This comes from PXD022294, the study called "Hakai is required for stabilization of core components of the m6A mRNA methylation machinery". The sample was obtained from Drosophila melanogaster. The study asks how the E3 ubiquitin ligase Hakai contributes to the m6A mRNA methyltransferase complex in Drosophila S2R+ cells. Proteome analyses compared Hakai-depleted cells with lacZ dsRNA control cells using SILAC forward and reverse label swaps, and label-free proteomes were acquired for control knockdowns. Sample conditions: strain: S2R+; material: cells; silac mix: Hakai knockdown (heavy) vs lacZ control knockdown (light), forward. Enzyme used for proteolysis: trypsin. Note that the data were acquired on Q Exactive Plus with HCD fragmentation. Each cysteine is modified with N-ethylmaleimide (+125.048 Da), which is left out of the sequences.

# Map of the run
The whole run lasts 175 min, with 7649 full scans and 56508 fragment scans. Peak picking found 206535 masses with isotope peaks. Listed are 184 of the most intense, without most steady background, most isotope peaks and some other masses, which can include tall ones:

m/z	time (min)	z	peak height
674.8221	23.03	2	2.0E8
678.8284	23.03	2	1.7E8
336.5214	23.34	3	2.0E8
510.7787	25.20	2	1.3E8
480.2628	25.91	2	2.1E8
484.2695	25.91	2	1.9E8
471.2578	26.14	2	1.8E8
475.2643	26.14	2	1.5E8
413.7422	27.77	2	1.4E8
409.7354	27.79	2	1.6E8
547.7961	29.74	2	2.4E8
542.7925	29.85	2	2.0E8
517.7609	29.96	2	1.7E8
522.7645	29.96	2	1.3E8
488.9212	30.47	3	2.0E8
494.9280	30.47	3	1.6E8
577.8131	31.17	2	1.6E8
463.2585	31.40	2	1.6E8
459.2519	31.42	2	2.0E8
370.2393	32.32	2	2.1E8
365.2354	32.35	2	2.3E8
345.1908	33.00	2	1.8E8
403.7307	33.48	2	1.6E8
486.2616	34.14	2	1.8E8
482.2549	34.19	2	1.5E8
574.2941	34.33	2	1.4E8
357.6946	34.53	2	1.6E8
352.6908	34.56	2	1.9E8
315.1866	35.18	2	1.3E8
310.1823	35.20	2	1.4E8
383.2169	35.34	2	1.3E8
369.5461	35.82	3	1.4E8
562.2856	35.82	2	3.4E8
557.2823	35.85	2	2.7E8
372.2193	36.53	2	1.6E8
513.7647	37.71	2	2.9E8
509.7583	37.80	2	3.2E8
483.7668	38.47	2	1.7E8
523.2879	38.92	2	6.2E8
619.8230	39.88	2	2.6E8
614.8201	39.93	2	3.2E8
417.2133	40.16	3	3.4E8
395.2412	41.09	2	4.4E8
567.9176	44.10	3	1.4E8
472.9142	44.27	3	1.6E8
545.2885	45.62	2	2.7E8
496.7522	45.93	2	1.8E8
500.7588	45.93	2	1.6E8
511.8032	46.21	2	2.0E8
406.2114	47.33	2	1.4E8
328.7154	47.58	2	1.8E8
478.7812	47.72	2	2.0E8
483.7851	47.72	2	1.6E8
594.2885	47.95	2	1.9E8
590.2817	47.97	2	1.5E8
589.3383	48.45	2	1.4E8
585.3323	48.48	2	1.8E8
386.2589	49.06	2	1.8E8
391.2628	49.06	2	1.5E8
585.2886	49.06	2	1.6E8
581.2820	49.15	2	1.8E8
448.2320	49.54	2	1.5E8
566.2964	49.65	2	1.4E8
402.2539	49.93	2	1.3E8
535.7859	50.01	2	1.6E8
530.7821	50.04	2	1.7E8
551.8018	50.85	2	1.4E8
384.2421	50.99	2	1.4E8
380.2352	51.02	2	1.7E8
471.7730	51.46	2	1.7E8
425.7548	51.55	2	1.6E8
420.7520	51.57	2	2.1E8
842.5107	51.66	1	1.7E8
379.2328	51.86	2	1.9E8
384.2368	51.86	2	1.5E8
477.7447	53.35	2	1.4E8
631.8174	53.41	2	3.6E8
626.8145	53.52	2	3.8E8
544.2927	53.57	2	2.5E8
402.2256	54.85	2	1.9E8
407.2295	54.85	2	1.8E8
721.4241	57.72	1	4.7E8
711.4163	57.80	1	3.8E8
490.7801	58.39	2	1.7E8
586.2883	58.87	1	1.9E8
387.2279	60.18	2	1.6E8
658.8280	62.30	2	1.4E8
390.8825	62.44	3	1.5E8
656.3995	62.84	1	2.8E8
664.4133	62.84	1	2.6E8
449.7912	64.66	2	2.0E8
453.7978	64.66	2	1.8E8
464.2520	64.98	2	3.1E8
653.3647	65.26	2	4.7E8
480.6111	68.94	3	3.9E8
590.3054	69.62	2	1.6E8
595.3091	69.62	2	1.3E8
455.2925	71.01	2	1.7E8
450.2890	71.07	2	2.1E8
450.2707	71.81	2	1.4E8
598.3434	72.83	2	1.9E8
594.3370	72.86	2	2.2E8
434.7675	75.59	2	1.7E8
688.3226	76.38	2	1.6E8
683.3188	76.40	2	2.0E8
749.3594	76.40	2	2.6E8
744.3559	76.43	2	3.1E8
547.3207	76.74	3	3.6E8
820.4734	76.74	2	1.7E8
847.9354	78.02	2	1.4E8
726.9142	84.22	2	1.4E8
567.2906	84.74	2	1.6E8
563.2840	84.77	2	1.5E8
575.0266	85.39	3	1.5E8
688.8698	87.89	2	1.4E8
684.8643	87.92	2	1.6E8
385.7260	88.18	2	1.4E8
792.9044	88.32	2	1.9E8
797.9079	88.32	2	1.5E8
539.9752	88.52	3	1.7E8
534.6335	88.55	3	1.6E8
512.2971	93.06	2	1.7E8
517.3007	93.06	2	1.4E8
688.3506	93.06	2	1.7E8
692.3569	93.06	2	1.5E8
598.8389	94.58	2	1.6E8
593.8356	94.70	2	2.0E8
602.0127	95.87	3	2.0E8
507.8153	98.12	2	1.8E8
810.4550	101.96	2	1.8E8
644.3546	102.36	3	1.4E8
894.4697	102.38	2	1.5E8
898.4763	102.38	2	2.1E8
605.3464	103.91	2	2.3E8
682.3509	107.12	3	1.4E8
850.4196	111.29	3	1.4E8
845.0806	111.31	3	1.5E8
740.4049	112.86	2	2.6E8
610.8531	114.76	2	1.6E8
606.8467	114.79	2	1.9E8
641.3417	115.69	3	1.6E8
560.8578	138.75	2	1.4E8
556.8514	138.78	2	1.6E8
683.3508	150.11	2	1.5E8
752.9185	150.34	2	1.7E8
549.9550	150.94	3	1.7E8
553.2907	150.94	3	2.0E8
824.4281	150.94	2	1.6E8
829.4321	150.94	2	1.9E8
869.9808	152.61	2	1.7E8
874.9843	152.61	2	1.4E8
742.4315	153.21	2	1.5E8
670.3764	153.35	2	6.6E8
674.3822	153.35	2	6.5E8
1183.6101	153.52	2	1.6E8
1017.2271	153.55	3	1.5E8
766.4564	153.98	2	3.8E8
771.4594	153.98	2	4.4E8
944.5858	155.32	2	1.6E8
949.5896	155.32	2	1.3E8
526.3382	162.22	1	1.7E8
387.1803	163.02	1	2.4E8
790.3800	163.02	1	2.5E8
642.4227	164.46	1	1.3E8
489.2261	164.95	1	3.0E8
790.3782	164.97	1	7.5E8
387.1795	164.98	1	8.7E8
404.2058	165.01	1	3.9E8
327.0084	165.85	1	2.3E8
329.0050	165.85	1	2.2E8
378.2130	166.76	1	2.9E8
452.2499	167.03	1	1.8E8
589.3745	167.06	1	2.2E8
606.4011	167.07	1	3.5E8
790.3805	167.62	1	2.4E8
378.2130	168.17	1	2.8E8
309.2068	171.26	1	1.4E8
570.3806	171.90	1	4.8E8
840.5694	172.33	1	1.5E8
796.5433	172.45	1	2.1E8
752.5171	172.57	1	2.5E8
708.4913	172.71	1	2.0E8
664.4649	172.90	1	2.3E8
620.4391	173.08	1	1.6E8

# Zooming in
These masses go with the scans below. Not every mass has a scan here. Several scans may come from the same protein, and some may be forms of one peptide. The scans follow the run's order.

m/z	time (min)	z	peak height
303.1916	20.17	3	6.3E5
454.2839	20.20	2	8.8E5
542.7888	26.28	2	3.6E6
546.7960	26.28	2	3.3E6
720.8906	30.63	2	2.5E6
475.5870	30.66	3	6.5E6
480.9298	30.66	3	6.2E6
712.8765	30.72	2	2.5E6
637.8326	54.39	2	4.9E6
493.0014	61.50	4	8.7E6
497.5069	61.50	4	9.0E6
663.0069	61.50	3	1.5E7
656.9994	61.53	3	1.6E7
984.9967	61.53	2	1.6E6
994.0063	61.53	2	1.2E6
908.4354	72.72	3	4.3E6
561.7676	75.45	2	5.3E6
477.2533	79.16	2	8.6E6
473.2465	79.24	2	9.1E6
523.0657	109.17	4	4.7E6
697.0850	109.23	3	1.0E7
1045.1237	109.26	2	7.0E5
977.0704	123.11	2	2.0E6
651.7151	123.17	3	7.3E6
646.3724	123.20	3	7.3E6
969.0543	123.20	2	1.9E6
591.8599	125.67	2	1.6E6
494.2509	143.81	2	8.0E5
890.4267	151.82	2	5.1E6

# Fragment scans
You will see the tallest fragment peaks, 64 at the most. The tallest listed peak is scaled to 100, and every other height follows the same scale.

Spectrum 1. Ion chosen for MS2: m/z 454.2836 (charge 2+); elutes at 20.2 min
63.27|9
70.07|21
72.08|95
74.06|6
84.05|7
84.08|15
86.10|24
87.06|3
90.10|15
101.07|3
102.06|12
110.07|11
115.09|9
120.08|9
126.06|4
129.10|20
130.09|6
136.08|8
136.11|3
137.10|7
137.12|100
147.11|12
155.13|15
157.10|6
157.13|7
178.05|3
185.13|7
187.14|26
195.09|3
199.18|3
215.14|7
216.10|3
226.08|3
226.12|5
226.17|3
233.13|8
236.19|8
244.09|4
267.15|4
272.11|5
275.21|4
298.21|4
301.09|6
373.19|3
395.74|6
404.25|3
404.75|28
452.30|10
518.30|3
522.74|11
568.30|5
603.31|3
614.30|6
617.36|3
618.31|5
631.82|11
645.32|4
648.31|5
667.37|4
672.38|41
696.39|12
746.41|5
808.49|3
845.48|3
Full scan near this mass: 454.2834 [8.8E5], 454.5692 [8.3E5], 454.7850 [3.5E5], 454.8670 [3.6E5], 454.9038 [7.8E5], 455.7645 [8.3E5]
Possible identities:
1. VK[+8.0142]GYPTVK[+8.0142] (confidence 95%)
Source protein: SD08104p (CG9302, Q960C0)
Peak annotations: 155.13 -> y1+; 452.30 -> y4+; 672.38 -> y6+; 808.49 -> y7+; 404.75 -> y7++; 236.19 -> b2+; 137.12 -> y1-H2O+; 70.07 -> Imm-P; 72.08 -> Imm-V; 74.06 -> Imm-T; 136.08 -> Imm-Y

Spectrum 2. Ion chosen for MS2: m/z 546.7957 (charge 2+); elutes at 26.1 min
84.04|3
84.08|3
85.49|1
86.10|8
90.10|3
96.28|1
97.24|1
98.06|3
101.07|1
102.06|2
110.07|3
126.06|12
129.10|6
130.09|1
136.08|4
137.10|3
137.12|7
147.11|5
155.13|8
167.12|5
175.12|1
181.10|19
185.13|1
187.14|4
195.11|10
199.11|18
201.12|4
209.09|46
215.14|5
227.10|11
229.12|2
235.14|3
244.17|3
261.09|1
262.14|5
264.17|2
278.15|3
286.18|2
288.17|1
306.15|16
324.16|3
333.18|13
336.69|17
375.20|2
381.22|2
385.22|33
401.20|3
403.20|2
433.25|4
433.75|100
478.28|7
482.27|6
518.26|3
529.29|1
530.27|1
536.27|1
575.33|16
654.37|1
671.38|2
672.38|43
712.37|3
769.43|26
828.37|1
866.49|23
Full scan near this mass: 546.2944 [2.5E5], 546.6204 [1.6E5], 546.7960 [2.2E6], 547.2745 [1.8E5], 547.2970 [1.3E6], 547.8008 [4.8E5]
Possible identities:
1. EPPPPPPPEK[+8.0142] (confidence 99%)
Source protein: SD08104p (CG9302, Q960C0)
Peak annotations: 155.13 -> y1+; 381.22 -> y3+; 478.28 -> y4+; 575.33 -> y5+; 288.17 -> y5++; 672.38 -> y6+; 336.69 -> y6++; 769.43 -> y7+; 385.22 -> y7++; 866.49 -> y8+; 433.75 -> y8++; 482.27 -> y9++; 227.10 -> b2+; 324.16 -> b3+; 518.26 -> b5+; 712.37 -> b7+; 137.12 -> y1-H2O+; 654.37 -> y6-H2O+; 209.09 -> b2-H2O+; 306.15 -> b3-H2O+; 403.20 -> b4-H2O+; 102.06 -> a1+; 199.11 -> a2+; 167.12 -> int. PP-CO; 195.11 -> int. PP; 84.04 -> Imm-E-H2O

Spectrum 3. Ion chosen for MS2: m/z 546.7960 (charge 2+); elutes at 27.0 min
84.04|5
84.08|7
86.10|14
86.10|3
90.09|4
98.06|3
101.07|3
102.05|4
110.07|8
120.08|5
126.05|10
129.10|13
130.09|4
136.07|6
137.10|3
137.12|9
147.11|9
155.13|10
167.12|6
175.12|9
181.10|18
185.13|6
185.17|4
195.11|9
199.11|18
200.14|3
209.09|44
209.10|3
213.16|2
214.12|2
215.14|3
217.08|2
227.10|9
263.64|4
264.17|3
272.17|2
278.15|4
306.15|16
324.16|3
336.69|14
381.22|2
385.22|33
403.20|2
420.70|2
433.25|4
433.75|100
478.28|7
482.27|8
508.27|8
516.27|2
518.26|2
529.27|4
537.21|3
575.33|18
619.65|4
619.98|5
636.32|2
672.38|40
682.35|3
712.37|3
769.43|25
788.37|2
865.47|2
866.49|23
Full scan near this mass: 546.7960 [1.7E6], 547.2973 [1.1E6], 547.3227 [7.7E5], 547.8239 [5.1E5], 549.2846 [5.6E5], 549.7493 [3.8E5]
Same precursor as scan 2. Shared peaks include that scan's y5+, y6+, y6++, y7+, y7++, y8+, y8++ and y9++.
Possible identities:
1. EPPPPPPPEK[+8.0142] (confidence 99%)
Source protein: SD08104p (CG9302, Q960C0)
Peak annotations: 155.13 -> y1+; 381.22 -> y3+; 478.28 -> y4+; 575.33 -> y5+; 672.38 -> y6+; 336.69 -> y6++; 769.43 -> y7+; 385.22 -> y7++; 866.49 -> y8+; 433.75 -> y8++; 482.27 -> y9++; 227.10 -> b2+; 324.16 -> b3+; 518.26 -> b5+; 712.37 -> b7+; 137.12 -> y1-H2O+; 209.09 -> b2-H2O+; 306.15 -> b3-H2O+; 403.20 -> b4-H2O+; 102.05 -> a1+; 199.11 -> a2+; 167.12 -> int. PP-CO; 195.11 -> int. PP; 84.04 -> Imm-E-H2O

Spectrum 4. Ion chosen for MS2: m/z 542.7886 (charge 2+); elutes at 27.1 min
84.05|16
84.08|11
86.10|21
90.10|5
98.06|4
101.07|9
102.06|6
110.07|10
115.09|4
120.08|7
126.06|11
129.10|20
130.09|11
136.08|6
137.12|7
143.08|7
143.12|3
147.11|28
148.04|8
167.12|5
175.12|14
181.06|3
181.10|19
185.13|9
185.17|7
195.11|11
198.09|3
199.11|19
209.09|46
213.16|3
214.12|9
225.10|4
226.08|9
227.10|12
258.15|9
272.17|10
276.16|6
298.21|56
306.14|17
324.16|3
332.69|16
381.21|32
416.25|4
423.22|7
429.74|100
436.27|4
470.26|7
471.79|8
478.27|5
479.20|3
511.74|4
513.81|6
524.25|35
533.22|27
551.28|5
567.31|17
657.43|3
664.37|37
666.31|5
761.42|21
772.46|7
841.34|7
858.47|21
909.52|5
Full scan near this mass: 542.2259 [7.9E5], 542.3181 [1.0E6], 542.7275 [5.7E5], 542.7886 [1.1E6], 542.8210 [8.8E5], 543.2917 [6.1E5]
Relative to scan 2, the neutral mass is about 8.01 Da lighter. Shared peaks include scan 2's b2+ and b3+. Shifted by that mass, divided by the ion's charge: scan 2's y1+ to 147.11, y4+ to 470.26, y5+ to 567.31, y6+ to 664.37, y6++ to 332.69.
Possible identities:
1. EPPPPPPPEK (confidence 99%)
Source protein: SD08104p (CG9302, Q960C0)
Peak annotations: 147.11 -> y1+; 276.16 -> y2+; 470.26 -> y4+; 567.31 -> y5+; 664.37 -> y6+; 332.69 -> y6++; 761.42 -> y7+; 381.21 -> y7++; 858.47 -> y8+; 429.74 -> y8++; 478.27 -> y9++; 227.10 -> b2+; 324.16 -> b3+; 129.10 -> y1-H2O+; 130.09 -> y1-NH3+; 258.15 -> y2-H2O+; 209.09 -> b2-H2O+; 306.14 -> b3-H2O+; 102.06 -> a1+; 199.11 -> a2+; 167.12 -> int. PP-CO; 195.11 -> int. PP; 84.05 -> Imm-E-H2O; 84.08 -> Imm-K-NH3

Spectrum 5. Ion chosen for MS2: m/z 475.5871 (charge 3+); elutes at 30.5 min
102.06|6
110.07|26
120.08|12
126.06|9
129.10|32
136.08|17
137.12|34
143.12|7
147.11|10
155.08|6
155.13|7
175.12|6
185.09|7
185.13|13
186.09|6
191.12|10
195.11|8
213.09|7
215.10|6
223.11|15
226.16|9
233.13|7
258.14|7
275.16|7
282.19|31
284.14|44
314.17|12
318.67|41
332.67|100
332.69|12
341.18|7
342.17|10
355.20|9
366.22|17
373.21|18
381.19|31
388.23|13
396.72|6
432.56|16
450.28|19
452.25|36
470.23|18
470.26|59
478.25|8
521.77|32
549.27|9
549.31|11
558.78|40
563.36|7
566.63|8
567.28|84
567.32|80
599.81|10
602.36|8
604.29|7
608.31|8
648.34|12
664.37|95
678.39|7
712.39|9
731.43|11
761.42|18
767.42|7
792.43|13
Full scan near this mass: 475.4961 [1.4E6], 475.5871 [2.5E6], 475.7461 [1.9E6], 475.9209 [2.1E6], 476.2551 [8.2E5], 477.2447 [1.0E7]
Relative to scan 4, this peptide measures about 340.18 Da heavier. The peaks in common include that scan's y1+, y4+, y5+, y6+, y6++ and y7+. Shifted by that mass: scan 4's b2+ to 567.28 (b5+ here).
Possible identities:
1. DPKEPPPPPPPEK (confidence 99%)
Source protein: SD08104p (CG9302, Q960C0)
Peak annotations: 147.11 -> y1+; 373.21 -> y3+; 470.26 -> y4+; 567.32 -> y5+; 664.37 -> y6+; 332.69 -> y6++; 761.42 -> y7+; 213.09 -> b2+; 341.18 -> b3+; 470.23 -> b4+; 567.28 -> b5+; 284.14 -> b5++; 332.67 -> b6++; 381.19 -> b7++; 478.25 -> b9++; 129.10 -> y1-H2O+; 258.14 -> y2-H2O+; 355.20 -> y3-H2O+; 452.25 -> y4-H2O+; 549.31 -> y5-H2O+; 275.16 -> y5-H2O++; 549.27 -> b5-H2O+; 185.09 -> a2+; 195.11 -> int. PP; 226.16 -> int. PK; 102.06 -> Imm-E

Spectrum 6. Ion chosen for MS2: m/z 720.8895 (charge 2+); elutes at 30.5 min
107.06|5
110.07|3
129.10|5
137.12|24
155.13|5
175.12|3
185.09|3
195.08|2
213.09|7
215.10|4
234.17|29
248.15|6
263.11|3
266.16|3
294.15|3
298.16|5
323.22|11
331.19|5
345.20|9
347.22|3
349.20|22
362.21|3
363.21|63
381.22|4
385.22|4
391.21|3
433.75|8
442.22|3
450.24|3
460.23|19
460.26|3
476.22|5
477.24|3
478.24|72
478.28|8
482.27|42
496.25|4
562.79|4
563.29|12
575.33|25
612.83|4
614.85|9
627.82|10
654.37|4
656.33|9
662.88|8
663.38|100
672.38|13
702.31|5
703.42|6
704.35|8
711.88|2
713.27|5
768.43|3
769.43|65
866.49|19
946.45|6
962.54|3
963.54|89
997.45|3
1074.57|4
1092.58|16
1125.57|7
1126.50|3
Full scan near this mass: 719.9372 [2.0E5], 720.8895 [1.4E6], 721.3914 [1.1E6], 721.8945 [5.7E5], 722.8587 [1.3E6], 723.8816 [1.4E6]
Relative to scan 3, the neutral mass is about 348.19 Da heavier. Shared peaks include scan 3's y4+, y5+, y6+, y7+, y7++, y8+, y8++ and y9++.
Possible identities:
1. DPK[+8.0142]EPPPPPPPEK[+8.0142] (confidence 99%)
Source protein: SD08104p (CG9302, Q960C0)
Peak annotations: 155.13 -> y1+; 381.22 -> y3+; 478.28 -> y4+; 575.33 -> y5+; 672.38 -> y6+; 769.43 -> y7+; 385.22 -> y7++; 866.49 -> y8+; 433.75 -> y8++; 963.54 -> y9+; 482.27 -> y9++; 1092.58 -> y10+; 614.85 -> y11++; 663.38 -> y12++; 213.09 -> b2+; 349.20 -> b3+; 478.24 -> b4+; 137.12 -> y1-H2O+; 266.16 -> y2-H2O+; 363.21 -> y3-H2O+; 460.26 -> y4-H2O+; 654.37 -> y6-H2O+; 1074.57 -> y10-H2O+; 195.08 -> b2-H2O+; 331.19 -> b3-H2O+; 460.23 -> b4-H2O+; 185.09 -> a2+; 450.24 -> a4+; 234.17 -> int. PK[+8.0142]

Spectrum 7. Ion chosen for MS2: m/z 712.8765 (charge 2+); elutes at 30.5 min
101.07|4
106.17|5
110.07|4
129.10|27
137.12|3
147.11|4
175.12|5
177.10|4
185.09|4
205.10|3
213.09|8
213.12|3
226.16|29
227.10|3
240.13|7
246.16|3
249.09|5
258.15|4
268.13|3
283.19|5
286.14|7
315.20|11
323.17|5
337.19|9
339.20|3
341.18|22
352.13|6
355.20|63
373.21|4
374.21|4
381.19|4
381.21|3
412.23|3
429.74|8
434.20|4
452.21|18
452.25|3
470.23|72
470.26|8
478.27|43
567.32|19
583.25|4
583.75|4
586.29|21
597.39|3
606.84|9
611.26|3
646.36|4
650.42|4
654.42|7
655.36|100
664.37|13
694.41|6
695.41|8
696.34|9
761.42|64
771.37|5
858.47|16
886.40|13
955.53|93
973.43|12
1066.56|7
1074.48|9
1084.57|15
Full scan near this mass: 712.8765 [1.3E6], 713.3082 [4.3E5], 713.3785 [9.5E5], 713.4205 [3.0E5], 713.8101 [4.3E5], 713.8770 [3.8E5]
Same neutral mass as scan 5, at another charge and at about the same time. Recurring here: scan 5's b4+, b7++, y1+, y3+, y4+, y5+, y6+ and y7+.
Possible identities:
1. DPKEPPPPPPPEK (confidence 99%)
Source protein: SD08104p (CG9302, Q960C0)
Peak annotations: 147.11 -> y1+; 373.21 -> y3+; 470.26 -> y4+; 567.32 -> y5+; 664.37 -> y6+; 761.42 -> y7+; 381.21 -> y7++; 858.47 -> y8+; 429.74 -> y8++; 955.53 -> y9+; 478.27 -> y9++; 1084.57 -> y10+; 606.84 -> y11++; 655.36 -> y12++; 213.09 -> b2+; 341.18 -> b3+; 470.23 -> b4+; 381.19 -> b7++; 129.10 -> y1-H2O+; 258.15 -> y2-H2O+; 355.20 -> y3-H2O+; 452.25 -> y4-H2O+; 646.36 -> y6-H2O+; 1066.56 -> y10-H2O+; 323.17 -> b3-H2O+; 452.21 -> b4-H2O+; 185.09 -> a2+; 226.16 -> int. PK; 227.10 -> int. EP

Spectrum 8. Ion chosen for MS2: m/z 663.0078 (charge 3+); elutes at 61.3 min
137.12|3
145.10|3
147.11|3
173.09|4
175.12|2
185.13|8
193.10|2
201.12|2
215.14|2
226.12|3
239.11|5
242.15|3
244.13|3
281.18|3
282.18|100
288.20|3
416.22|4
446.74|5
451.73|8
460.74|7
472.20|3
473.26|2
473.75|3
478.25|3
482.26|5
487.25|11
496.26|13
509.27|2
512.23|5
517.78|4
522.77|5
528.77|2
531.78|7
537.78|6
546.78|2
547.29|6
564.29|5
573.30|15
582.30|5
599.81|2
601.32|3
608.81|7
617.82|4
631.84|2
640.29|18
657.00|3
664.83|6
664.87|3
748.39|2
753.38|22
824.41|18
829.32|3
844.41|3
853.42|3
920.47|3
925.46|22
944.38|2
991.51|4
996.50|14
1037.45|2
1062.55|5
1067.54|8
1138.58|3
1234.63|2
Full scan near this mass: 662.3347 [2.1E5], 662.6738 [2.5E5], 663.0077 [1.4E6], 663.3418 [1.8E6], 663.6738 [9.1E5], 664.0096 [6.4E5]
Possible identities:
1. HTK[+8.0142]PEFTAAATALQDDPR[+10.0083] (confidence 99%)
Source protein: SD08104p (CG9302, Q960C0)
Peak annotations: 185.13 -> y1+; 282.18 -> y2+; 512.23 -> y4+; 640.29 -> y5+; 753.38 -> y6+; 824.41 -> y7+; 925.46 -> y8+; 996.50 -> y9+; 1067.54 -> y10+; 1138.58 -> y11+; 239.11 -> b2+; 601.32 -> b5+; 748.39 -> b6+; 920.47 -> b8+; 460.74 -> b8++; 991.51 -> b9+; 496.26 -> b9++; 1062.55 -> b10+; 531.78 -> b10++; 582.30 -> b11++; 1234.63 -> b12+; 617.82 -> b12++; 853.42 -> b16++; 416.22 -> b7-H2O++; 451.73 -> b8-H2O++; 487.25 -> b9-H2O++; 522.77 -> b10-H2O++; 573.30 -> b11-H2O++; 608.81 -> b12-H2O++; 844.41 -> b16-H2O++; 657.00 -> prec-H2O+++; 145.10 -> int. TA-CO; 173.09 -> int. TA; 226.12 -> int. TAA-H2O; 242.15 -> int. LQ; 244.13 -> int. TAA; 472.20 -> int. LQDD

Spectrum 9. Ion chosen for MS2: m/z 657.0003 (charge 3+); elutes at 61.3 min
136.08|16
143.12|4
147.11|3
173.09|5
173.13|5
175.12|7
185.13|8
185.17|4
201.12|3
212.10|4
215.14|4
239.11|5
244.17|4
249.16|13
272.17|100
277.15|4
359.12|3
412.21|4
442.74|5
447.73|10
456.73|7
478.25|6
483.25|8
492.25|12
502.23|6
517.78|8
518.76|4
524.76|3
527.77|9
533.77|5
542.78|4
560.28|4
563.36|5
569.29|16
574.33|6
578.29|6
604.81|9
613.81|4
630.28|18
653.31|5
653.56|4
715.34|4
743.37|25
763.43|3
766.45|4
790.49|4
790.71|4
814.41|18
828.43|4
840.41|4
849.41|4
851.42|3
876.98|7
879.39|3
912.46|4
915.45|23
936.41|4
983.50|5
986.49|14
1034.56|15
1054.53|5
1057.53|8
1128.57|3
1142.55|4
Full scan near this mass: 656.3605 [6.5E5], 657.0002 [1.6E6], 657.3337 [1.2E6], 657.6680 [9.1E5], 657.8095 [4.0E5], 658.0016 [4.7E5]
Possible identities:
1. HTKPEFTAAATALQDDPR (confidence 99%)
Source protein: SD08104p (CG9302, Q960C0)
Peak annotations: 175.12 -> y1+; 272.17 -> y2+; 502.23 -> y4+; 630.28 -> y5+; 743.37 -> y6+; 814.41 -> y7+; 915.45 -> y8+; 986.49 -> y9+; 1057.53 -> y10+; 1128.57 -> y11+; 239.11 -> b2+; 912.46 -> b8+; 456.73 -> b8++; 983.50 -> b9+; 492.25 -> b9++; 1054.53 -> b10+; 527.77 -> b10++; 578.29 -> b11++; 613.81 -> b12++; 849.41 -> b16++; 412.21 -> b7-H2O++; 447.73 -> b8-H2O++; 483.25 -> b9-H2O++; 518.76 -> b10-H2O++; 569.29 -> b11-H2O++; 604.81 -> b12-H2O++; 840.41 -> b16-H2O++; 173.09 -> int. TA; 185.13 -> int. AL; 359.12 -> int. QDD

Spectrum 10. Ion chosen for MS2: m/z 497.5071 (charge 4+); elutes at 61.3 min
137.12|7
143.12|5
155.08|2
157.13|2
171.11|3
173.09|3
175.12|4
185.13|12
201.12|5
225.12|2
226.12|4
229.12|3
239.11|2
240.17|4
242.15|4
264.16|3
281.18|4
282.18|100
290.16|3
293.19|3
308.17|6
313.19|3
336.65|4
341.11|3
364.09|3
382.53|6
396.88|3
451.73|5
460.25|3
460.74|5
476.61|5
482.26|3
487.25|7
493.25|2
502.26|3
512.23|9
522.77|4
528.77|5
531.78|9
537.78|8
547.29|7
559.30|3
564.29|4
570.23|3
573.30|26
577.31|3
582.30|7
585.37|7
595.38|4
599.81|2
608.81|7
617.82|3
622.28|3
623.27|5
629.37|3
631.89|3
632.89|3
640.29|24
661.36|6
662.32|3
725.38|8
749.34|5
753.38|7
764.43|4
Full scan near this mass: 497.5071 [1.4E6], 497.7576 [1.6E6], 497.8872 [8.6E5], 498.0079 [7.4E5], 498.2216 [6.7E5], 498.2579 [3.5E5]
Same neutral mass as scan 8, at another charge and at about the same time. Shared peaks include scan 8's b10++, b11++, b12++, y1+, y2+, y4+, y5+ and y6+.
Possible identities:
1. HTK[+8.0142]PEFTAAATALQDDPR[+10.0083] (confidence 99%)
Source protein: SD08104p (CG9302, Q960C0)
Peak annotations: 185.13 -> y1+; 282.18 -> y2+; 512.23 -> y4+; 640.29 -> y5+; 753.38 -> y6+; 239.11 -> b2+; 460.74 -> b8++; 531.78 -> b10++; 582.30 -> b11++; 617.82 -> b12++; 622.28 -> y5-H2O+; 623.27 -> y5-NH3+; 451.73 -> b8-H2O++; 487.25 -> b9-H2O++; 522.77 -> b10-H2O++; 573.30 -> b11-H2O++; 608.81 -> b12-H2O++; 493.25 -> prec-NH3++++; 155.08 -> int. TA-H2O; 173.09 -> int. TA; 242.15 -> int. LQ; 313.19 -> int. ALQ

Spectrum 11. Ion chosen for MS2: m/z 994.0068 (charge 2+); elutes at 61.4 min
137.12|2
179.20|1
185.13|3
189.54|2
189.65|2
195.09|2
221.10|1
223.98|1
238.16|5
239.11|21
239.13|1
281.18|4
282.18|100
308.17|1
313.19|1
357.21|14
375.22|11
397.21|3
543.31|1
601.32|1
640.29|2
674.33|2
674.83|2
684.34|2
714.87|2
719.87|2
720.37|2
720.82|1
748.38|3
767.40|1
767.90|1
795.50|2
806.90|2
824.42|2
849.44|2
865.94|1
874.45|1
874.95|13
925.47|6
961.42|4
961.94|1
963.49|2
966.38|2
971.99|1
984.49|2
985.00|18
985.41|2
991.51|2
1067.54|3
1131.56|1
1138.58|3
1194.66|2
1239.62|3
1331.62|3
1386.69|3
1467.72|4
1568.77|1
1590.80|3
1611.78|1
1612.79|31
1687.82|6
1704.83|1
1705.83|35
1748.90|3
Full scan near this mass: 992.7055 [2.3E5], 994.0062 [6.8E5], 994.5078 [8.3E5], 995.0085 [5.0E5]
The same neutral mass as scan 10, in a different charge state and at about the same time. Recurring here: that scan's b2+, y1+, y2+ and y5+.
Possible identities:
1. HTK[+8.0142]PEFTAAATALQDDPR[+10.0083] (confidence 99%)
Source protein: SD08104p (CG9302, Q960C0)
Peak annotations: 185.13 -> y1+; 282.18 -> y2+; 397.21 -> y3+; 640.29 -> y5+; 824.42 -> y7+; 1067.54 -> y10+; 1138.58 -> y11+; 1239.62 -> y12+; 1386.69 -> y13+; 1612.79 -> y15+; 806.90 -> y15++; 1748.90 -> y16+; 874.95 -> y16++; 239.11 -> b2+; 375.22 -> b3+; 601.32 -> b5+; 748.38 -> b6+; 849.44 -> b7+; 991.51 -> b9+; 1590.80 -> b15+; 1705.83 -> b16+; 865.94 -> y16-H2O++; 221.10 -> b2-H2O+; 357.21 -> b3-H2O+; 1687.82 -> b16-H2O+; 985.00 -> prec-H2O++; 238.16 -> int. TK[+8.0142]; 313.19 -> int. ALQ

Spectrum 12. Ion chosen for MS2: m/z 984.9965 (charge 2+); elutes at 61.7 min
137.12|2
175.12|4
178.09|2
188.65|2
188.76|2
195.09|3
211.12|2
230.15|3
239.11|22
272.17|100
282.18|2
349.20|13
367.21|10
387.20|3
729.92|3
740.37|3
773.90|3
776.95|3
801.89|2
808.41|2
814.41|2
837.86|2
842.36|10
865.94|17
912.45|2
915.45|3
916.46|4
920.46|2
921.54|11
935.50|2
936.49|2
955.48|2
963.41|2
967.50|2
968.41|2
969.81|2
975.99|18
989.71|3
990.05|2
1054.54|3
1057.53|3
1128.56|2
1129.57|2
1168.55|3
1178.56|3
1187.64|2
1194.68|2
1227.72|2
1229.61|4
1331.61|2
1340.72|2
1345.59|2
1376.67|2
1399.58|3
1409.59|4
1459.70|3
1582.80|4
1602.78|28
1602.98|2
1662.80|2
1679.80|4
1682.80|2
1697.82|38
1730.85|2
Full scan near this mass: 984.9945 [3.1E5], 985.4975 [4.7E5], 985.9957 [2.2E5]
The same neutral mass as scan 9, in a different charge state and at about the same time. Recurring here: scan 9's b2+, b10+, y1+, y2+, y7+, y8+, y10+ and y11+.
Possible identities:
1. HTKPEFTAAATALQDDPR (confidence 99%)
Source protein: SD08104p (CG9302, Q960C0)
Peak annotations: 175.12 -> y1+; 272.17 -> y2+; 387.20 -> y3+; 814.41 -> y7+; 915.45 -> y8+; 1057.53 -> y10+; 1128.56 -> y11+; 1229.61 -> y12+; 1376.67 -> y13+; 1602.78 -> y15+; 801.89 -> y15++; 865.94 -> y16++; 916.46 -> y17++; 239.11 -> b2+; 367.21 -> b3+; 740.37 -> b6+; 1054.54 -> b10+; 1582.80 -> b15+; 1697.82 -> b16+; 349.20 -> b3-H2O+; 1679.80 -> b16-H2O+; 211.12 -> a2+; 975.99 -> prec-H2O++; 230.15 -> int. TK; 1129.57 -> y11+ isotope

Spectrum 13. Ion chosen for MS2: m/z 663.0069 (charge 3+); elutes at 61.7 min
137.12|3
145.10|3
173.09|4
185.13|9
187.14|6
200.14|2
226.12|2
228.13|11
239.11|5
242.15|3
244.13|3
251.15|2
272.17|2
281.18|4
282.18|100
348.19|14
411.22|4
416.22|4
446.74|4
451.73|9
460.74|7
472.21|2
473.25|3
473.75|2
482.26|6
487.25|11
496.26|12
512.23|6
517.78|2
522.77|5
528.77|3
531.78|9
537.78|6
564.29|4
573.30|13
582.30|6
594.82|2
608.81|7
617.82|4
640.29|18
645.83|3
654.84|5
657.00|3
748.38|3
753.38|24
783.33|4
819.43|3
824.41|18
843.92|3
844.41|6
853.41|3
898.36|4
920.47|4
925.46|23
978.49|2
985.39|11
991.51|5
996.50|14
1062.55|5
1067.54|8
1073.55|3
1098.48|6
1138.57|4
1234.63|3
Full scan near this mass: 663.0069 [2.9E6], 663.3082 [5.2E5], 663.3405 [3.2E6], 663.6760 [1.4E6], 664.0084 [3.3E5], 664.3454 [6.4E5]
The same neutral mass as scan 11, in a different charge state and at about the same time. Shared peaks include that scan's b6+, b9+, y1+, y2+, y5+, y7+, y10+ and y11+.
Possible identities:
1. HTK[+8.0142]PEFTAAATALQDDPR[+10.0083] (confidence 99%)
Source protein: SD08104p (CG9302, Q960C0)
Peak annotations: 185.13 -> y1+; 282.18 -> y2+; 512.23 -> y4+; 640.29 -> y5+; 753.38 -> y6+; 824.41 -> y7+; 925.46 -> y8+; 996.50 -> y9+; 1067.54 -> y10+; 1138.57 -> y11+; 239.11 -> b2+; 748.38 -> b6+; 920.47 -> b8+; 460.74 -> b8++; 991.51 -> b9+; 496.26 -> b9++; 1062.55 -> b10+; 531.78 -> b10++; 582.30 -> b11++; 1234.63 -> b12+; 617.82 -> b12++; 853.41 -> b16++; 978.49 -> y9-H2O+; 416.22 -> b7-H2O++; 451.73 -> b8-H2O++; 487.25 -> b9-H2O++; 522.77 -> b10-H2O++; 573.30 -> b11-H2O++; 608.81 -> b12-H2O++; 844.41 -> b16-H2O++; 657.00 -> prec-H2O+++; 145.10 -> int. TA-CO; 173.09 -> int. TA; 226.12 -> int. TAA-H2O; 242.15 -> int. LQ; 244.13 -> int. TAA; 472.21 -> int. LQDD

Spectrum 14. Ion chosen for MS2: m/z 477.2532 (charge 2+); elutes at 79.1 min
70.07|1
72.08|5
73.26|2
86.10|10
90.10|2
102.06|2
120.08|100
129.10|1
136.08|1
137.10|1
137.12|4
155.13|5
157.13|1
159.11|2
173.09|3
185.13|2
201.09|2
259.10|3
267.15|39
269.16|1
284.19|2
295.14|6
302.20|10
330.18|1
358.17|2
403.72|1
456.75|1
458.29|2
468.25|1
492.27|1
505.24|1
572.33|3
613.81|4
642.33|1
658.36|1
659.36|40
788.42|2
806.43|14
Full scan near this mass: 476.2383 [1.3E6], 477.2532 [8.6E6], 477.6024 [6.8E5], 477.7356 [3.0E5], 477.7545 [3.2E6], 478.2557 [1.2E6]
Possible identities:
1. FFSNGVFK[+8.0142] (confidence 99%)
Source protein: SD08104p (CG9302, Q960C0)
Peak annotations: 155.13 -> y1+; 302.20 -> y2+; 458.29 -> y4+; 572.33 -> y5+; 659.36 -> y6+; 806.43 -> y7+; 403.72 -> y7++; 295.14 -> b2+; 137.12 -> y1-H2O+; 284.19 -> y2-H2O+; 642.33 -> y6-NH3+; 788.42 -> y7-H2O+; 267.15 -> a2+; 468.25 -> prec-H2O++; 259.10 -> int. SNG; 358.17 -> int. SNGV; 72.08 -> Imm-V; 120.08 -> Imm-F

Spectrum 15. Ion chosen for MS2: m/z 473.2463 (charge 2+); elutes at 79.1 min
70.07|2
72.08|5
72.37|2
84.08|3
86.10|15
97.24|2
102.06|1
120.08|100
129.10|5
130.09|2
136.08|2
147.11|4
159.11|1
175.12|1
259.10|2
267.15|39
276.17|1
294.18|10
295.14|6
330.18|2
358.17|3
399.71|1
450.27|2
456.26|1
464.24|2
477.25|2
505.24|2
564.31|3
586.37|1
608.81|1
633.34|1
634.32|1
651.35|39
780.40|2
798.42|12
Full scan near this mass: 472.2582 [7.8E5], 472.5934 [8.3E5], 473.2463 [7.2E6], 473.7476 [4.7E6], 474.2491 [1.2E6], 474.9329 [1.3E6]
Compared with scan 14, this peptide measures about 8.01 Da lighter. The peaks in common include scan 14's b2+. Shifted by that mass: that scan's y1+ to 147.11, y2+ to 294.18, y4+ to 450.27, y5+ to 564.31, y6+ to 651.35.
Possible identities:
1. FFSNGVFK (confidence 99%)
Source protein: SD08104p (CG9302, Q960C0)
Peak annotations: 147.11 -> y1+; 294.18 -> y2+; 450.27 -> y4+; 564.31 -> y5+; 651.35 -> y6+; 798.42 -> y7+; 399.71 -> y7++; 295.14 -> b2+; 129.10 -> y1-H2O+; 130.09 -> y1-NH3+; 276.17 -> y2-H2O+; 633.34 -> y6-H2O+; 634.32 -> y6-NH3+; 780.40 -> y7-H2O+; 267.15 -> a2+; 464.24 -> prec-H2O++; 259.10 -> int. SNG; 358.17 -> int. SNGV; 72.08 -> Imm-V; 84.08 -> Imm-K-NH3; 120.08 -> Imm-F

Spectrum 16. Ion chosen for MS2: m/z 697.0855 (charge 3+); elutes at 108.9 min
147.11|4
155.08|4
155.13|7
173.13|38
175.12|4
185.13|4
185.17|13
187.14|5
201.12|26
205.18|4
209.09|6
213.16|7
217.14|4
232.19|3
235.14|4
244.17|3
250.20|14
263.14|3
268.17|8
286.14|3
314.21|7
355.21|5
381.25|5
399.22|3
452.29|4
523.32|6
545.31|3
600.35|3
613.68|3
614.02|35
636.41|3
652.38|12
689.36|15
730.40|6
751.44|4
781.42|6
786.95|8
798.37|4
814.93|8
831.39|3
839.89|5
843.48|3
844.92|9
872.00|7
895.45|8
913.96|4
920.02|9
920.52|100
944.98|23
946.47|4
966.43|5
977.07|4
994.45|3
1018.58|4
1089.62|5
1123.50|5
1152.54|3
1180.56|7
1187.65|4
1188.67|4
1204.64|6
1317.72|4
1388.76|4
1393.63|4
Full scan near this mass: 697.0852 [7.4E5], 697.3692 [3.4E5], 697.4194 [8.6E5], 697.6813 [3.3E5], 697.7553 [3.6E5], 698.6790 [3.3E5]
Possible identities:
1. K[+8.0142]IPGLLAALDATK[+8.0142]EPSIAEK[+8.0142] (confidence 99%)
Source protein: SD08104p (CG9302, Q960C0)
Peak annotations: 155.13 -> y1+; 355.21 -> y3+; 652.38 -> y6+; 781.42 -> y7+; 1018.58 -> y9+; 1089.62 -> y10+; 545.31 -> y10++; 1204.64 -> y11+; 1317.72 -> y12+; 1388.76 -> y13+; 730.40 -> y14++; 786.95 -> y15++; 843.48 -> y16++; 872.00 -> y17++; 920.52 -> y18++; 614.02 -> y18+++; 977.07 -> y19++; 250.20 -> b2+; 232.19 -> b2-H2O+; 268.17 -> int. IPG; 381.25 -> int. IPGL; 452.29 -> int. PGLLA; 523.32 -> int. PGLLAA

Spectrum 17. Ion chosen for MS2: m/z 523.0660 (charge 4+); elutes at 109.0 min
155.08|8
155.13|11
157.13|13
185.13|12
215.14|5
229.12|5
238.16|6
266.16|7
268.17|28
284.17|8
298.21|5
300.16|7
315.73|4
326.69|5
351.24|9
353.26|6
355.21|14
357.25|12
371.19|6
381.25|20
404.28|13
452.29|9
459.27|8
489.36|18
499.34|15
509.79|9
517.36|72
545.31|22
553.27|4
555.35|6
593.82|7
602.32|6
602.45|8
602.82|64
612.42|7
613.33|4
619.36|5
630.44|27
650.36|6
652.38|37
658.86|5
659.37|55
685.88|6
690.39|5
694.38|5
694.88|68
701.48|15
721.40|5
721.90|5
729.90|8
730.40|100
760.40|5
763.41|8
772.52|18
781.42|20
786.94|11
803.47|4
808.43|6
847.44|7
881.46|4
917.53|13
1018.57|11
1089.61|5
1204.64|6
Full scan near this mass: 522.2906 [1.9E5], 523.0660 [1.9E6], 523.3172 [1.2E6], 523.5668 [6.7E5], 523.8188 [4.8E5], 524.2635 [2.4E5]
The same neutral mass as scan 16, at another charge and at about the same time. Recurring here: that scan's y6+, y7+, y9+, y10+, y10++, y11+, y14++ and y15++.
Possible identities:
1. K[+8.0142]IPGLLAALDATK[+8.0142]EPSIAEK[+8.0142] (confidence 99%)
Source protein: SD08104p (CG9302, Q960C0)
Peak annotations: 155.13 -> y1+; 284.17 -> y2+; 355.21 -> y3+; 652.38 -> y6+; 326.69 -> y6++; 781.42 -> y7+; 917.53 -> y8+; 459.27 -> y8++; 1018.57 -> y9+; 509.79 -> y9++; 1089.61 -> y10+; 545.31 -> y10++; 1204.64 -> y11+; 602.82 -> y11++; 659.37 -> y12++; 694.88 -> y13++; 730.40 -> y14++; 786.94 -> y15++; 404.28 -> b4+; 517.36 -> b5+; 630.44 -> b6+; 315.73 -> b6++; 701.48 -> b7+; 351.24 -> b7++; 772.52 -> b8+; 266.16 -> y2-H2O+; 763.41 -> y7-H2O+; 593.82 -> y11-H2O++; 650.36 -> y12-H2O++; 685.88 -> y13-H2O++; 721.40 -> y14-H2O++; 489.36 -> a5+; 602.45 -> a6+; 155.08 -> int. PG; 157.13 -> int. LA-CO; 185.13 -> int. LA; 229.12 -> int. LD; 238.16 -> int. TK[+8.0142]; 268.17 -> int. IPG; 298.21 -> int. LLA; 300.16 -> int. ALD; 371.19 -> int. AALD; 381.25 -> int. IPGL; 452.29 -> int. PGLLA; 721.90 -> y14-H2O++ isotope

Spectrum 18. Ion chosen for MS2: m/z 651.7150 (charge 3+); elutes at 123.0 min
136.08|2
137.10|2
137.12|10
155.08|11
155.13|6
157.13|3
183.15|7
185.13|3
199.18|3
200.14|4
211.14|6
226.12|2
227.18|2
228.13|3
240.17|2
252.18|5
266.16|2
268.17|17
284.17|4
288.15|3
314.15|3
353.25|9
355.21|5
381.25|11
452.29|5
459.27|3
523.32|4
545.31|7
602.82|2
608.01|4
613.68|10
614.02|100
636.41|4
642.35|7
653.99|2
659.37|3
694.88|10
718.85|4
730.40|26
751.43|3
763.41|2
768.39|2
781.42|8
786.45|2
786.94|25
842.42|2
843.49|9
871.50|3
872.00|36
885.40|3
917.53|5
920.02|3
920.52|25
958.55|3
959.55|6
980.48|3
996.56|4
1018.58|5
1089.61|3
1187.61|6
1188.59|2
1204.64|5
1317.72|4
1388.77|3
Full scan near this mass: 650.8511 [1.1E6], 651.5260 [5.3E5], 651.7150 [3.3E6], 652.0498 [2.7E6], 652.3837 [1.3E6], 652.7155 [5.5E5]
Relative to scan 16, this peptide measures about 136.11 Da lighter. The peaks in common include that scan's y12+, y13+, y14++, y15++, y16++, y17++, y18++ and y18+++.
Possible identities:
1. IPGLLAALDATK[+8.0142]EPSIAEK[+8.0142] (confidence 99%)
Source protein: SD08104p (CG9302, Q960C0)
Peak annotations: 155.13 -> y1+; 284.17 -> y2+; 355.21 -> y3+; 781.42 -> y7+; 917.53 -> y8+; 459.27 -> y8++; 1018.58 -> y9+; 1089.61 -> y10+; 545.31 -> y10++; 1204.64 -> y11+; 602.82 -> y11++; 1317.72 -> y12+; 659.37 -> y12++; 1388.77 -> y13+; 694.88 -> y13++; 730.40 -> y14++; 786.94 -> y15++; 843.49 -> y16++; 872.00 -> y17++; 920.52 -> y18++; 614.02 -> y18+++; 211.14 -> b2+; 268.17 -> b3+; 381.25 -> b4+; 636.41 -> b7+; 137.12 -> y1-H2O+; 266.16 -> y2-H2O+; 763.41 -> y7-H2O+; 1187.61 -> y11-NH3+; 183.15 -> a2+; 240.17 -> a3+; 353.25 -> a4+; 155.08 -> int. PG; 157.13 -> int. LA-CO; 185.13 -> int. LA; 199.18 -> int. LL-CO; 227.18 -> int. LL; 452.29 -> int. PGLLA; 523.32 -> int. PGLLAA

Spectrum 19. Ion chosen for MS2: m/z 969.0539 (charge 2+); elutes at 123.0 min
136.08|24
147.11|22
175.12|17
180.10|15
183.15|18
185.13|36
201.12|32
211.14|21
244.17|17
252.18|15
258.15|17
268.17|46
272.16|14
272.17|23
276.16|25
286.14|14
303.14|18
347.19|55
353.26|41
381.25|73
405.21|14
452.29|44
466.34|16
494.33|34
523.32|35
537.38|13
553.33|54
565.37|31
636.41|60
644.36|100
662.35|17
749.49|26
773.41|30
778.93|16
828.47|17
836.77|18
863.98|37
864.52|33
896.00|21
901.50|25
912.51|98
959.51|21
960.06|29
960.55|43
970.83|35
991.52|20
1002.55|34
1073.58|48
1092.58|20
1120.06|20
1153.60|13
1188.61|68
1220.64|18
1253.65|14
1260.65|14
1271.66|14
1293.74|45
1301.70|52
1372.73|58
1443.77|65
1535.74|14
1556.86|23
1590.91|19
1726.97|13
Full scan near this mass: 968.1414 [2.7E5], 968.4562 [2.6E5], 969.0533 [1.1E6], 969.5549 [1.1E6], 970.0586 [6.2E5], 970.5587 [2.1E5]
Against scan 18, the neutral mass is about 16.03 Da lighter. Shared peaks include scan 18's b2+, b3+, b4+ and b7+. Moved by the same mass: that scan's y8+ to 901.50, y9+ to 1002.55, y10+ to 1073.58, y11+ to 1188.61, y12+ to 1301.70.
Possible identities:
1. IPGLLAALDATKEPSIAEK (confidence 99%)
Source protein: SD08104p (CG9302, Q960C0)
Peak annotations: 147.11 -> y1+; 276.16 -> y2+; 347.19 -> y3+; 644.36 -> y6+; 773.41 -> y7+; 901.50 -> y8+; 1002.55 -> y9+; 1073.58 -> y10+; 1188.61 -> y11+; 1301.70 -> y12+; 1372.73 -> y13+; 1443.77 -> y14+; 1556.86 -> y15+; 778.93 -> y15++; 1726.97 -> y17+; 863.98 -> y17++; 912.51 -> y18++; 211.14 -> b2+; 268.17 -> b3+; 381.25 -> b4+; 494.33 -> b5+; 565.37 -> b6+; 636.41 -> b7+; 749.49 -> b8+; 864.52 -> b9+; 1293.74 -> b13+; 1590.91 -> b16+; 896.00 -> b18++; 258.15 -> y2-H2O+; 183.15 -> a2+; 353.26 -> a4+; 466.34 -> a5+; 537.38 -> a6+; 185.13 -> int. LA; 201.12 -> int. SI; 272.16 -> int. SIA; 452.29 -> int. PGLLA; 523.32 -> int. PGLLAA

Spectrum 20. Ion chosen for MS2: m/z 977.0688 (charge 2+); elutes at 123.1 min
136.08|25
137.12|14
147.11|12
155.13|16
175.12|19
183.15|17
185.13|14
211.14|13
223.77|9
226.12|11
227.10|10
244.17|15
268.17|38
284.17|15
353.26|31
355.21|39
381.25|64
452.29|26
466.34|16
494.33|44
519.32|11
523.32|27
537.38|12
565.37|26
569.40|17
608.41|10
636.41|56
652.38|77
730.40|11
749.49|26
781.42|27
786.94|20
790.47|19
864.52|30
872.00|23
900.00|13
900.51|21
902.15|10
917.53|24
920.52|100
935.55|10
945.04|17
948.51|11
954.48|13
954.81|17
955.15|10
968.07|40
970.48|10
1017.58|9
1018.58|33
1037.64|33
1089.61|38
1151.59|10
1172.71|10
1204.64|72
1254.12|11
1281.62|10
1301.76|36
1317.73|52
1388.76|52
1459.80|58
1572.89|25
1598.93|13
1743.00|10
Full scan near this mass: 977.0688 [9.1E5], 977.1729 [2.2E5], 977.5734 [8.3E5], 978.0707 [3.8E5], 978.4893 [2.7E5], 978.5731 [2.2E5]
The same neutral mass as scan 18, in a different charge state and at about the same time. Shared peaks include that scan's y10+, y11+, y12+, y13+, y14++, y15++, y17++ and y18++.
Possible identities:
1. IPGLLAALDATK[+8.0142]EPSIAEK[+8.0142] (confidence 99%)
Source protein: SD08104p (CG9302, Q960C0)
Peak annotations: 155.13 -> y1+; 284.17 -> y2+; 355.21 -> y3+; 652.38 -> y6+; 781.42 -> y7+; 917.53 -> y8+; 1018.58 -> y9+; 1089.61 -> y10+; 1204.64 -> y11+; 1317.73 -> y12+; 1388.76 -> y13+; 1459.80 -> y14+; 730.40 -> y14++; 1572.89 -> y15+; 786.94 -> y15++; 1743.00 -> y17+; 872.00 -> y17++; 920.52 -> y18++; 211.14 -> b2+; 268.17 -> b3+; 381.25 -> b4+; 494.33 -> b5+; 565.37 -> b6+; 636.41 -> b7+; 749.49 -> b8+; 864.52 -> b9+; 935.55 -> b10+; 1172.71 -> b12+; 1301.76 -> b13+; 1598.93 -> b16+; 900.00 -> b18++; 137.12 -> y1-H2O+; 900.51 -> y8-NH3+; 183.15 -> a2+; 353.26 -> a4+; 466.34 -> a5+; 537.38 -> a6+; 608.41 -> a7+; 968.07 -> prec-H2O++; 185.13 -> int. LA; 227.10 -> int. EP; 452.29 -> int. PGLLA; 523.32 -> int. PGLLAA

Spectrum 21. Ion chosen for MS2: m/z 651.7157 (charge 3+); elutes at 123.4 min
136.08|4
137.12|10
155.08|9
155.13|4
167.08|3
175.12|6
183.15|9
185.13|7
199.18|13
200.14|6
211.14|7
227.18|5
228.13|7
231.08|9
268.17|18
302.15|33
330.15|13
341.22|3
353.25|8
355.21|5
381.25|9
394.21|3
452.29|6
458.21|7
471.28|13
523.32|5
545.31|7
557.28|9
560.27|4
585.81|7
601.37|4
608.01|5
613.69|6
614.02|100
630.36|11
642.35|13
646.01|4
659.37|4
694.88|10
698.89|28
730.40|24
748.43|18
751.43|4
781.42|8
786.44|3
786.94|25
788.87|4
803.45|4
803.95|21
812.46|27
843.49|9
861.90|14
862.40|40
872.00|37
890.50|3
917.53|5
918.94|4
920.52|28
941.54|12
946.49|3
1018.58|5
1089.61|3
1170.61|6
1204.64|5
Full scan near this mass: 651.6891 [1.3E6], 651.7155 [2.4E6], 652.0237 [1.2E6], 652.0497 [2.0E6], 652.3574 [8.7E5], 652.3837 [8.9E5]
The same precursor as scan 18 and at about the same time. Recurring here: scan 18's y12++, y13++, y14++, y15++, y16++, y17++, y18++ and y18+++.
Possible identities:
1. IPGLLAALDATK[+8.0142]EPSIAEK[+8.0142] (confidence 99%)
Source protein: SD08104p (CG9302, Q960C0)
Peak annotations: 155.13 -> y1+; 355.21 -> y3+; 781.42 -> y7+; 917.53 -> y8+; 1018.58 -> y9+; 1089.61 -> y10+; 545.31 -> y10++; 1204.64 -> y11+; 659.37 -> y12++; 694.88 -> y13++; 730.40 -> y14++; 786.94 -> y15++; 843.49 -> y16++; 872.00 -> y17++; 920.52 -> y18++; 614.02 -> y18+++; 211.14 -> b2+; 268.17 -> b3+; 381.25 -> b4+; 137.12 -> y1-H2O+; 183.15 -> a2+; 353.25 -> a4+; 452.29 -> int. PGLLA; 523.32 -> int. PGLLAA

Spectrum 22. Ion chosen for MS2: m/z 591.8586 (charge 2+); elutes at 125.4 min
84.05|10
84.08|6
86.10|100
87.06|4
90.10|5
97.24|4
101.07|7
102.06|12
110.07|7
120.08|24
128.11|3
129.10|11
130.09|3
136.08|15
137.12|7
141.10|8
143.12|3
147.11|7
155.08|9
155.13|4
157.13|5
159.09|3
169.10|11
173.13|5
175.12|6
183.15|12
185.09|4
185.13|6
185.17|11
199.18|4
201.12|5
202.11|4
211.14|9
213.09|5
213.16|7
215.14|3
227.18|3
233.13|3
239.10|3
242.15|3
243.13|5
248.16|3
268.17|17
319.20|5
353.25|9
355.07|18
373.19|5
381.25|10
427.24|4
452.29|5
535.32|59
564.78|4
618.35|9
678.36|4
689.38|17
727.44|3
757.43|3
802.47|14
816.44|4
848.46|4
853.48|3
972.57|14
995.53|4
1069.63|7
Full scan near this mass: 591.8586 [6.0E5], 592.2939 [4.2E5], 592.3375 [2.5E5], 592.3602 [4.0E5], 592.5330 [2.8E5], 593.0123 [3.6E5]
Against scan 19, this peptide measures about 754.39 Da lighter. Shared peaks include scan 19's b2+, b3+, b4+ and y1+. Shifted by that mass: scan 19's y9+ to 248.16 (y2+ here), y10+ to 319.20 (y3+ here), y13+ to 618.35 (y6+ here), y14+ to 689.38 (y7+ here), y15+ to 802.47 (y8+ here).
Possible identities:
1. IPGLLAALDATK (confidence 99%)
Source protein: SD08104p (CG9302, Q960C0)
Peak annotations: 147.11 -> y1+; 248.16 -> y2+; 319.20 -> y3+; 618.35 -> y6+; 689.38 -> y7+; 802.47 -> y8+; 972.57 -> y10+; 1069.63 -> y11+; 535.32 -> y11++; 211.14 -> b2+; 268.17 -> b3+; 381.25 -> b4+; 129.10 -> y1-H2O+; 130.09 -> y1-NH3+; 183.15 -> a2+; 353.25 -> a4+; 155.08 -> int. PG; 157.13 -> int. LA-CO; 185.13 -> int. LA; 199.18 -> int. LL-CO; 227.18 -> int. LL; 452.29 -> int. PGLLA; 84.08 -> Imm-K-NH3; 86.10 -> Imm-L/I

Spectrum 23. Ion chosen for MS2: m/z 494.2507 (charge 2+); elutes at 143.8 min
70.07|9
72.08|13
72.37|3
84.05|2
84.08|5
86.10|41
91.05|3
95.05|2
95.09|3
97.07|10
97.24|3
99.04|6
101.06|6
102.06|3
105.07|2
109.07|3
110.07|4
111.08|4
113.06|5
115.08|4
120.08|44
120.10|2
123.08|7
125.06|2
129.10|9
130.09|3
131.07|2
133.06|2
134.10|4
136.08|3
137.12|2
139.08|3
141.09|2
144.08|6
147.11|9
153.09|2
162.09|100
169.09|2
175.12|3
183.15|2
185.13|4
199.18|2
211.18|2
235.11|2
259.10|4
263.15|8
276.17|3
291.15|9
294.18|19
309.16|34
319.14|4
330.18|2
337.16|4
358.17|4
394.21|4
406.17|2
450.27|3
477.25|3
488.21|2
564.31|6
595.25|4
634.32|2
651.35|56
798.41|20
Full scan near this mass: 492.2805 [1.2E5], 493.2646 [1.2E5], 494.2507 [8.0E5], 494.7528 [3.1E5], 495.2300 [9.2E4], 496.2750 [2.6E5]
Against scan 15, this peptide measures about 42.01 Da heavier. The peaks in common include that scan's y1+, y2+, y4+, y5+, y6+ and y7+. Shifted by that mass: scan 15's b2+ to 337.16.
Possible identities:
1. [+42.0106]-FFSNGVFK (confidence 85%)
Source protein: SD08104p (CG9302, Q960C0)
Peak annotations: 147.11 -> y1+; 294.18 -> y2+; 450.27 -> y4+; 564.31 -> y5+; 651.35 -> y6+; 798.41 -> y7+; 337.16 -> b2+; 595.25 -> b5+; 129.10 -> y1-H2O+; 130.09 -> y1-NH3+; 276.17 -> y2-H2O+; 634.32 -> y6-NH3+; 319.14 -> b2-H2O+; 406.17 -> b3-H2O+; 162.09 -> a1+; 309.16 -> a2+; 235.11 -> int. FS; 259.10 -> int. SNG; 358.17 -> int. SNGV; 72.08 -> Imm-V; 84.08 -> Imm-K-NH3; 120.08 -> Imm-F

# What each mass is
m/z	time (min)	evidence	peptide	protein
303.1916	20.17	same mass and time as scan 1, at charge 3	VK[+8.0142]GYPTVK[+8.0142]	SD08104p (Q960C0)
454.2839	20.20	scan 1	VK[+8.0142]GYPTVK[+8.0142]	SD08104p (Q960C0)
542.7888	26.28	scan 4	EPPPPPPPEK	SD08104p (Q960C0)
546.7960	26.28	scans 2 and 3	EPPPPPPPEK[+8.0142]	SD08104p (Q960C0)
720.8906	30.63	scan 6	DPK[+8.0142]EPPPPPPPEK[+8.0142]	SD08104p (Q960C0)
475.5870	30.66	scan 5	DPKEPPPPPPPEK	SD08104p (Q960C0)
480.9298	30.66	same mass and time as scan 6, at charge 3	DPK[+8.0142]EPPPPPPPEK[+8.0142]	SD08104p (Q960C0)
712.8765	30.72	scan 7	DPKEPPPPPPPEK	SD08104p (Q960C0)
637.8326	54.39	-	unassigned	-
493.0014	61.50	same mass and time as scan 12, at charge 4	HTKPEFTAAATALQDDPR	SD08104p (Q960C0)
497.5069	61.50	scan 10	HTK[+8.0142]PEFTAAATALQDDPR[+10.0083]	SD08104p (Q960C0)
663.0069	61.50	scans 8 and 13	HTK[+8.0142]PEFTAAATALQDDPR[+10.0083]	SD08104p (Q960C0)
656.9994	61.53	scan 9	HTKPEFTAAATALQDDPR	SD08104p (Q960C0)
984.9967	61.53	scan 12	HTKPEFTAAATALQDDPR	SD08104p (Q960C0)
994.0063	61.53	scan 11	HTK[+8.0142]PEFTAAATALQDDPR[+10.0083]	SD08104p (Q960C0)
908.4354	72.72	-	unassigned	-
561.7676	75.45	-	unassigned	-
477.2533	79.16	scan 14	FFSNGVFK[+8.0142]	SD08104p (Q960C0)
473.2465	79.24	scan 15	FFSNGVFK	SD08104p (Q960C0)
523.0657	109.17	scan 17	K[+8.0142]IPGLLAALDATK[+8.0142]EPSIAEK[+8.0142]	SD08104p (Q960C0)
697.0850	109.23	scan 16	K[+8.0142]IPGLLAALDATK[+8.0142]EPSIAEK[+8.0142]	SD08104p (Q960C0)
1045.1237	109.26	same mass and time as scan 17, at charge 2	K[+8.0142]IPGLLAALDATK[+8.0142]EPSIAEK[+8.0142]	SD08104p (Q960C0)
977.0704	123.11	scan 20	IPGLLAALDATK[+8.0142]EPSIAEK[+8.0142]	SD08104p (Q960C0)
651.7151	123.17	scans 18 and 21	IPGLLAALDATK[+8.0142]EPSIAEK[+8.0142]	SD08104p (Q960C0)
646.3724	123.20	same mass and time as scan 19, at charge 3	IPGLLAALDATKEPSIAEK	SD08104p (Q960C0)
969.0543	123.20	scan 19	IPGLLAALDATKEPSIAEK	SD08104p (Q960C0)
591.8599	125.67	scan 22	IPGLLAALDATK	SD08104p (Q960C0)
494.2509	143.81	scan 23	[+42.0106]-FFSNGVFK	SD08104p (Q960C0)
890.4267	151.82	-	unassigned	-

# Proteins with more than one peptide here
- Scans 1, 2, 3, 4, 5, 6, 7, 8, 9, 10, 11, 12, 13, 14, 15, 16, 17, 18, 19, 20, 21, 22 and 23: 8 peptides of SD08104p (CG9302, Q960C0). These scans cover residues 321-340, 343-358, 375-387 and 430-447 of its 510 residues.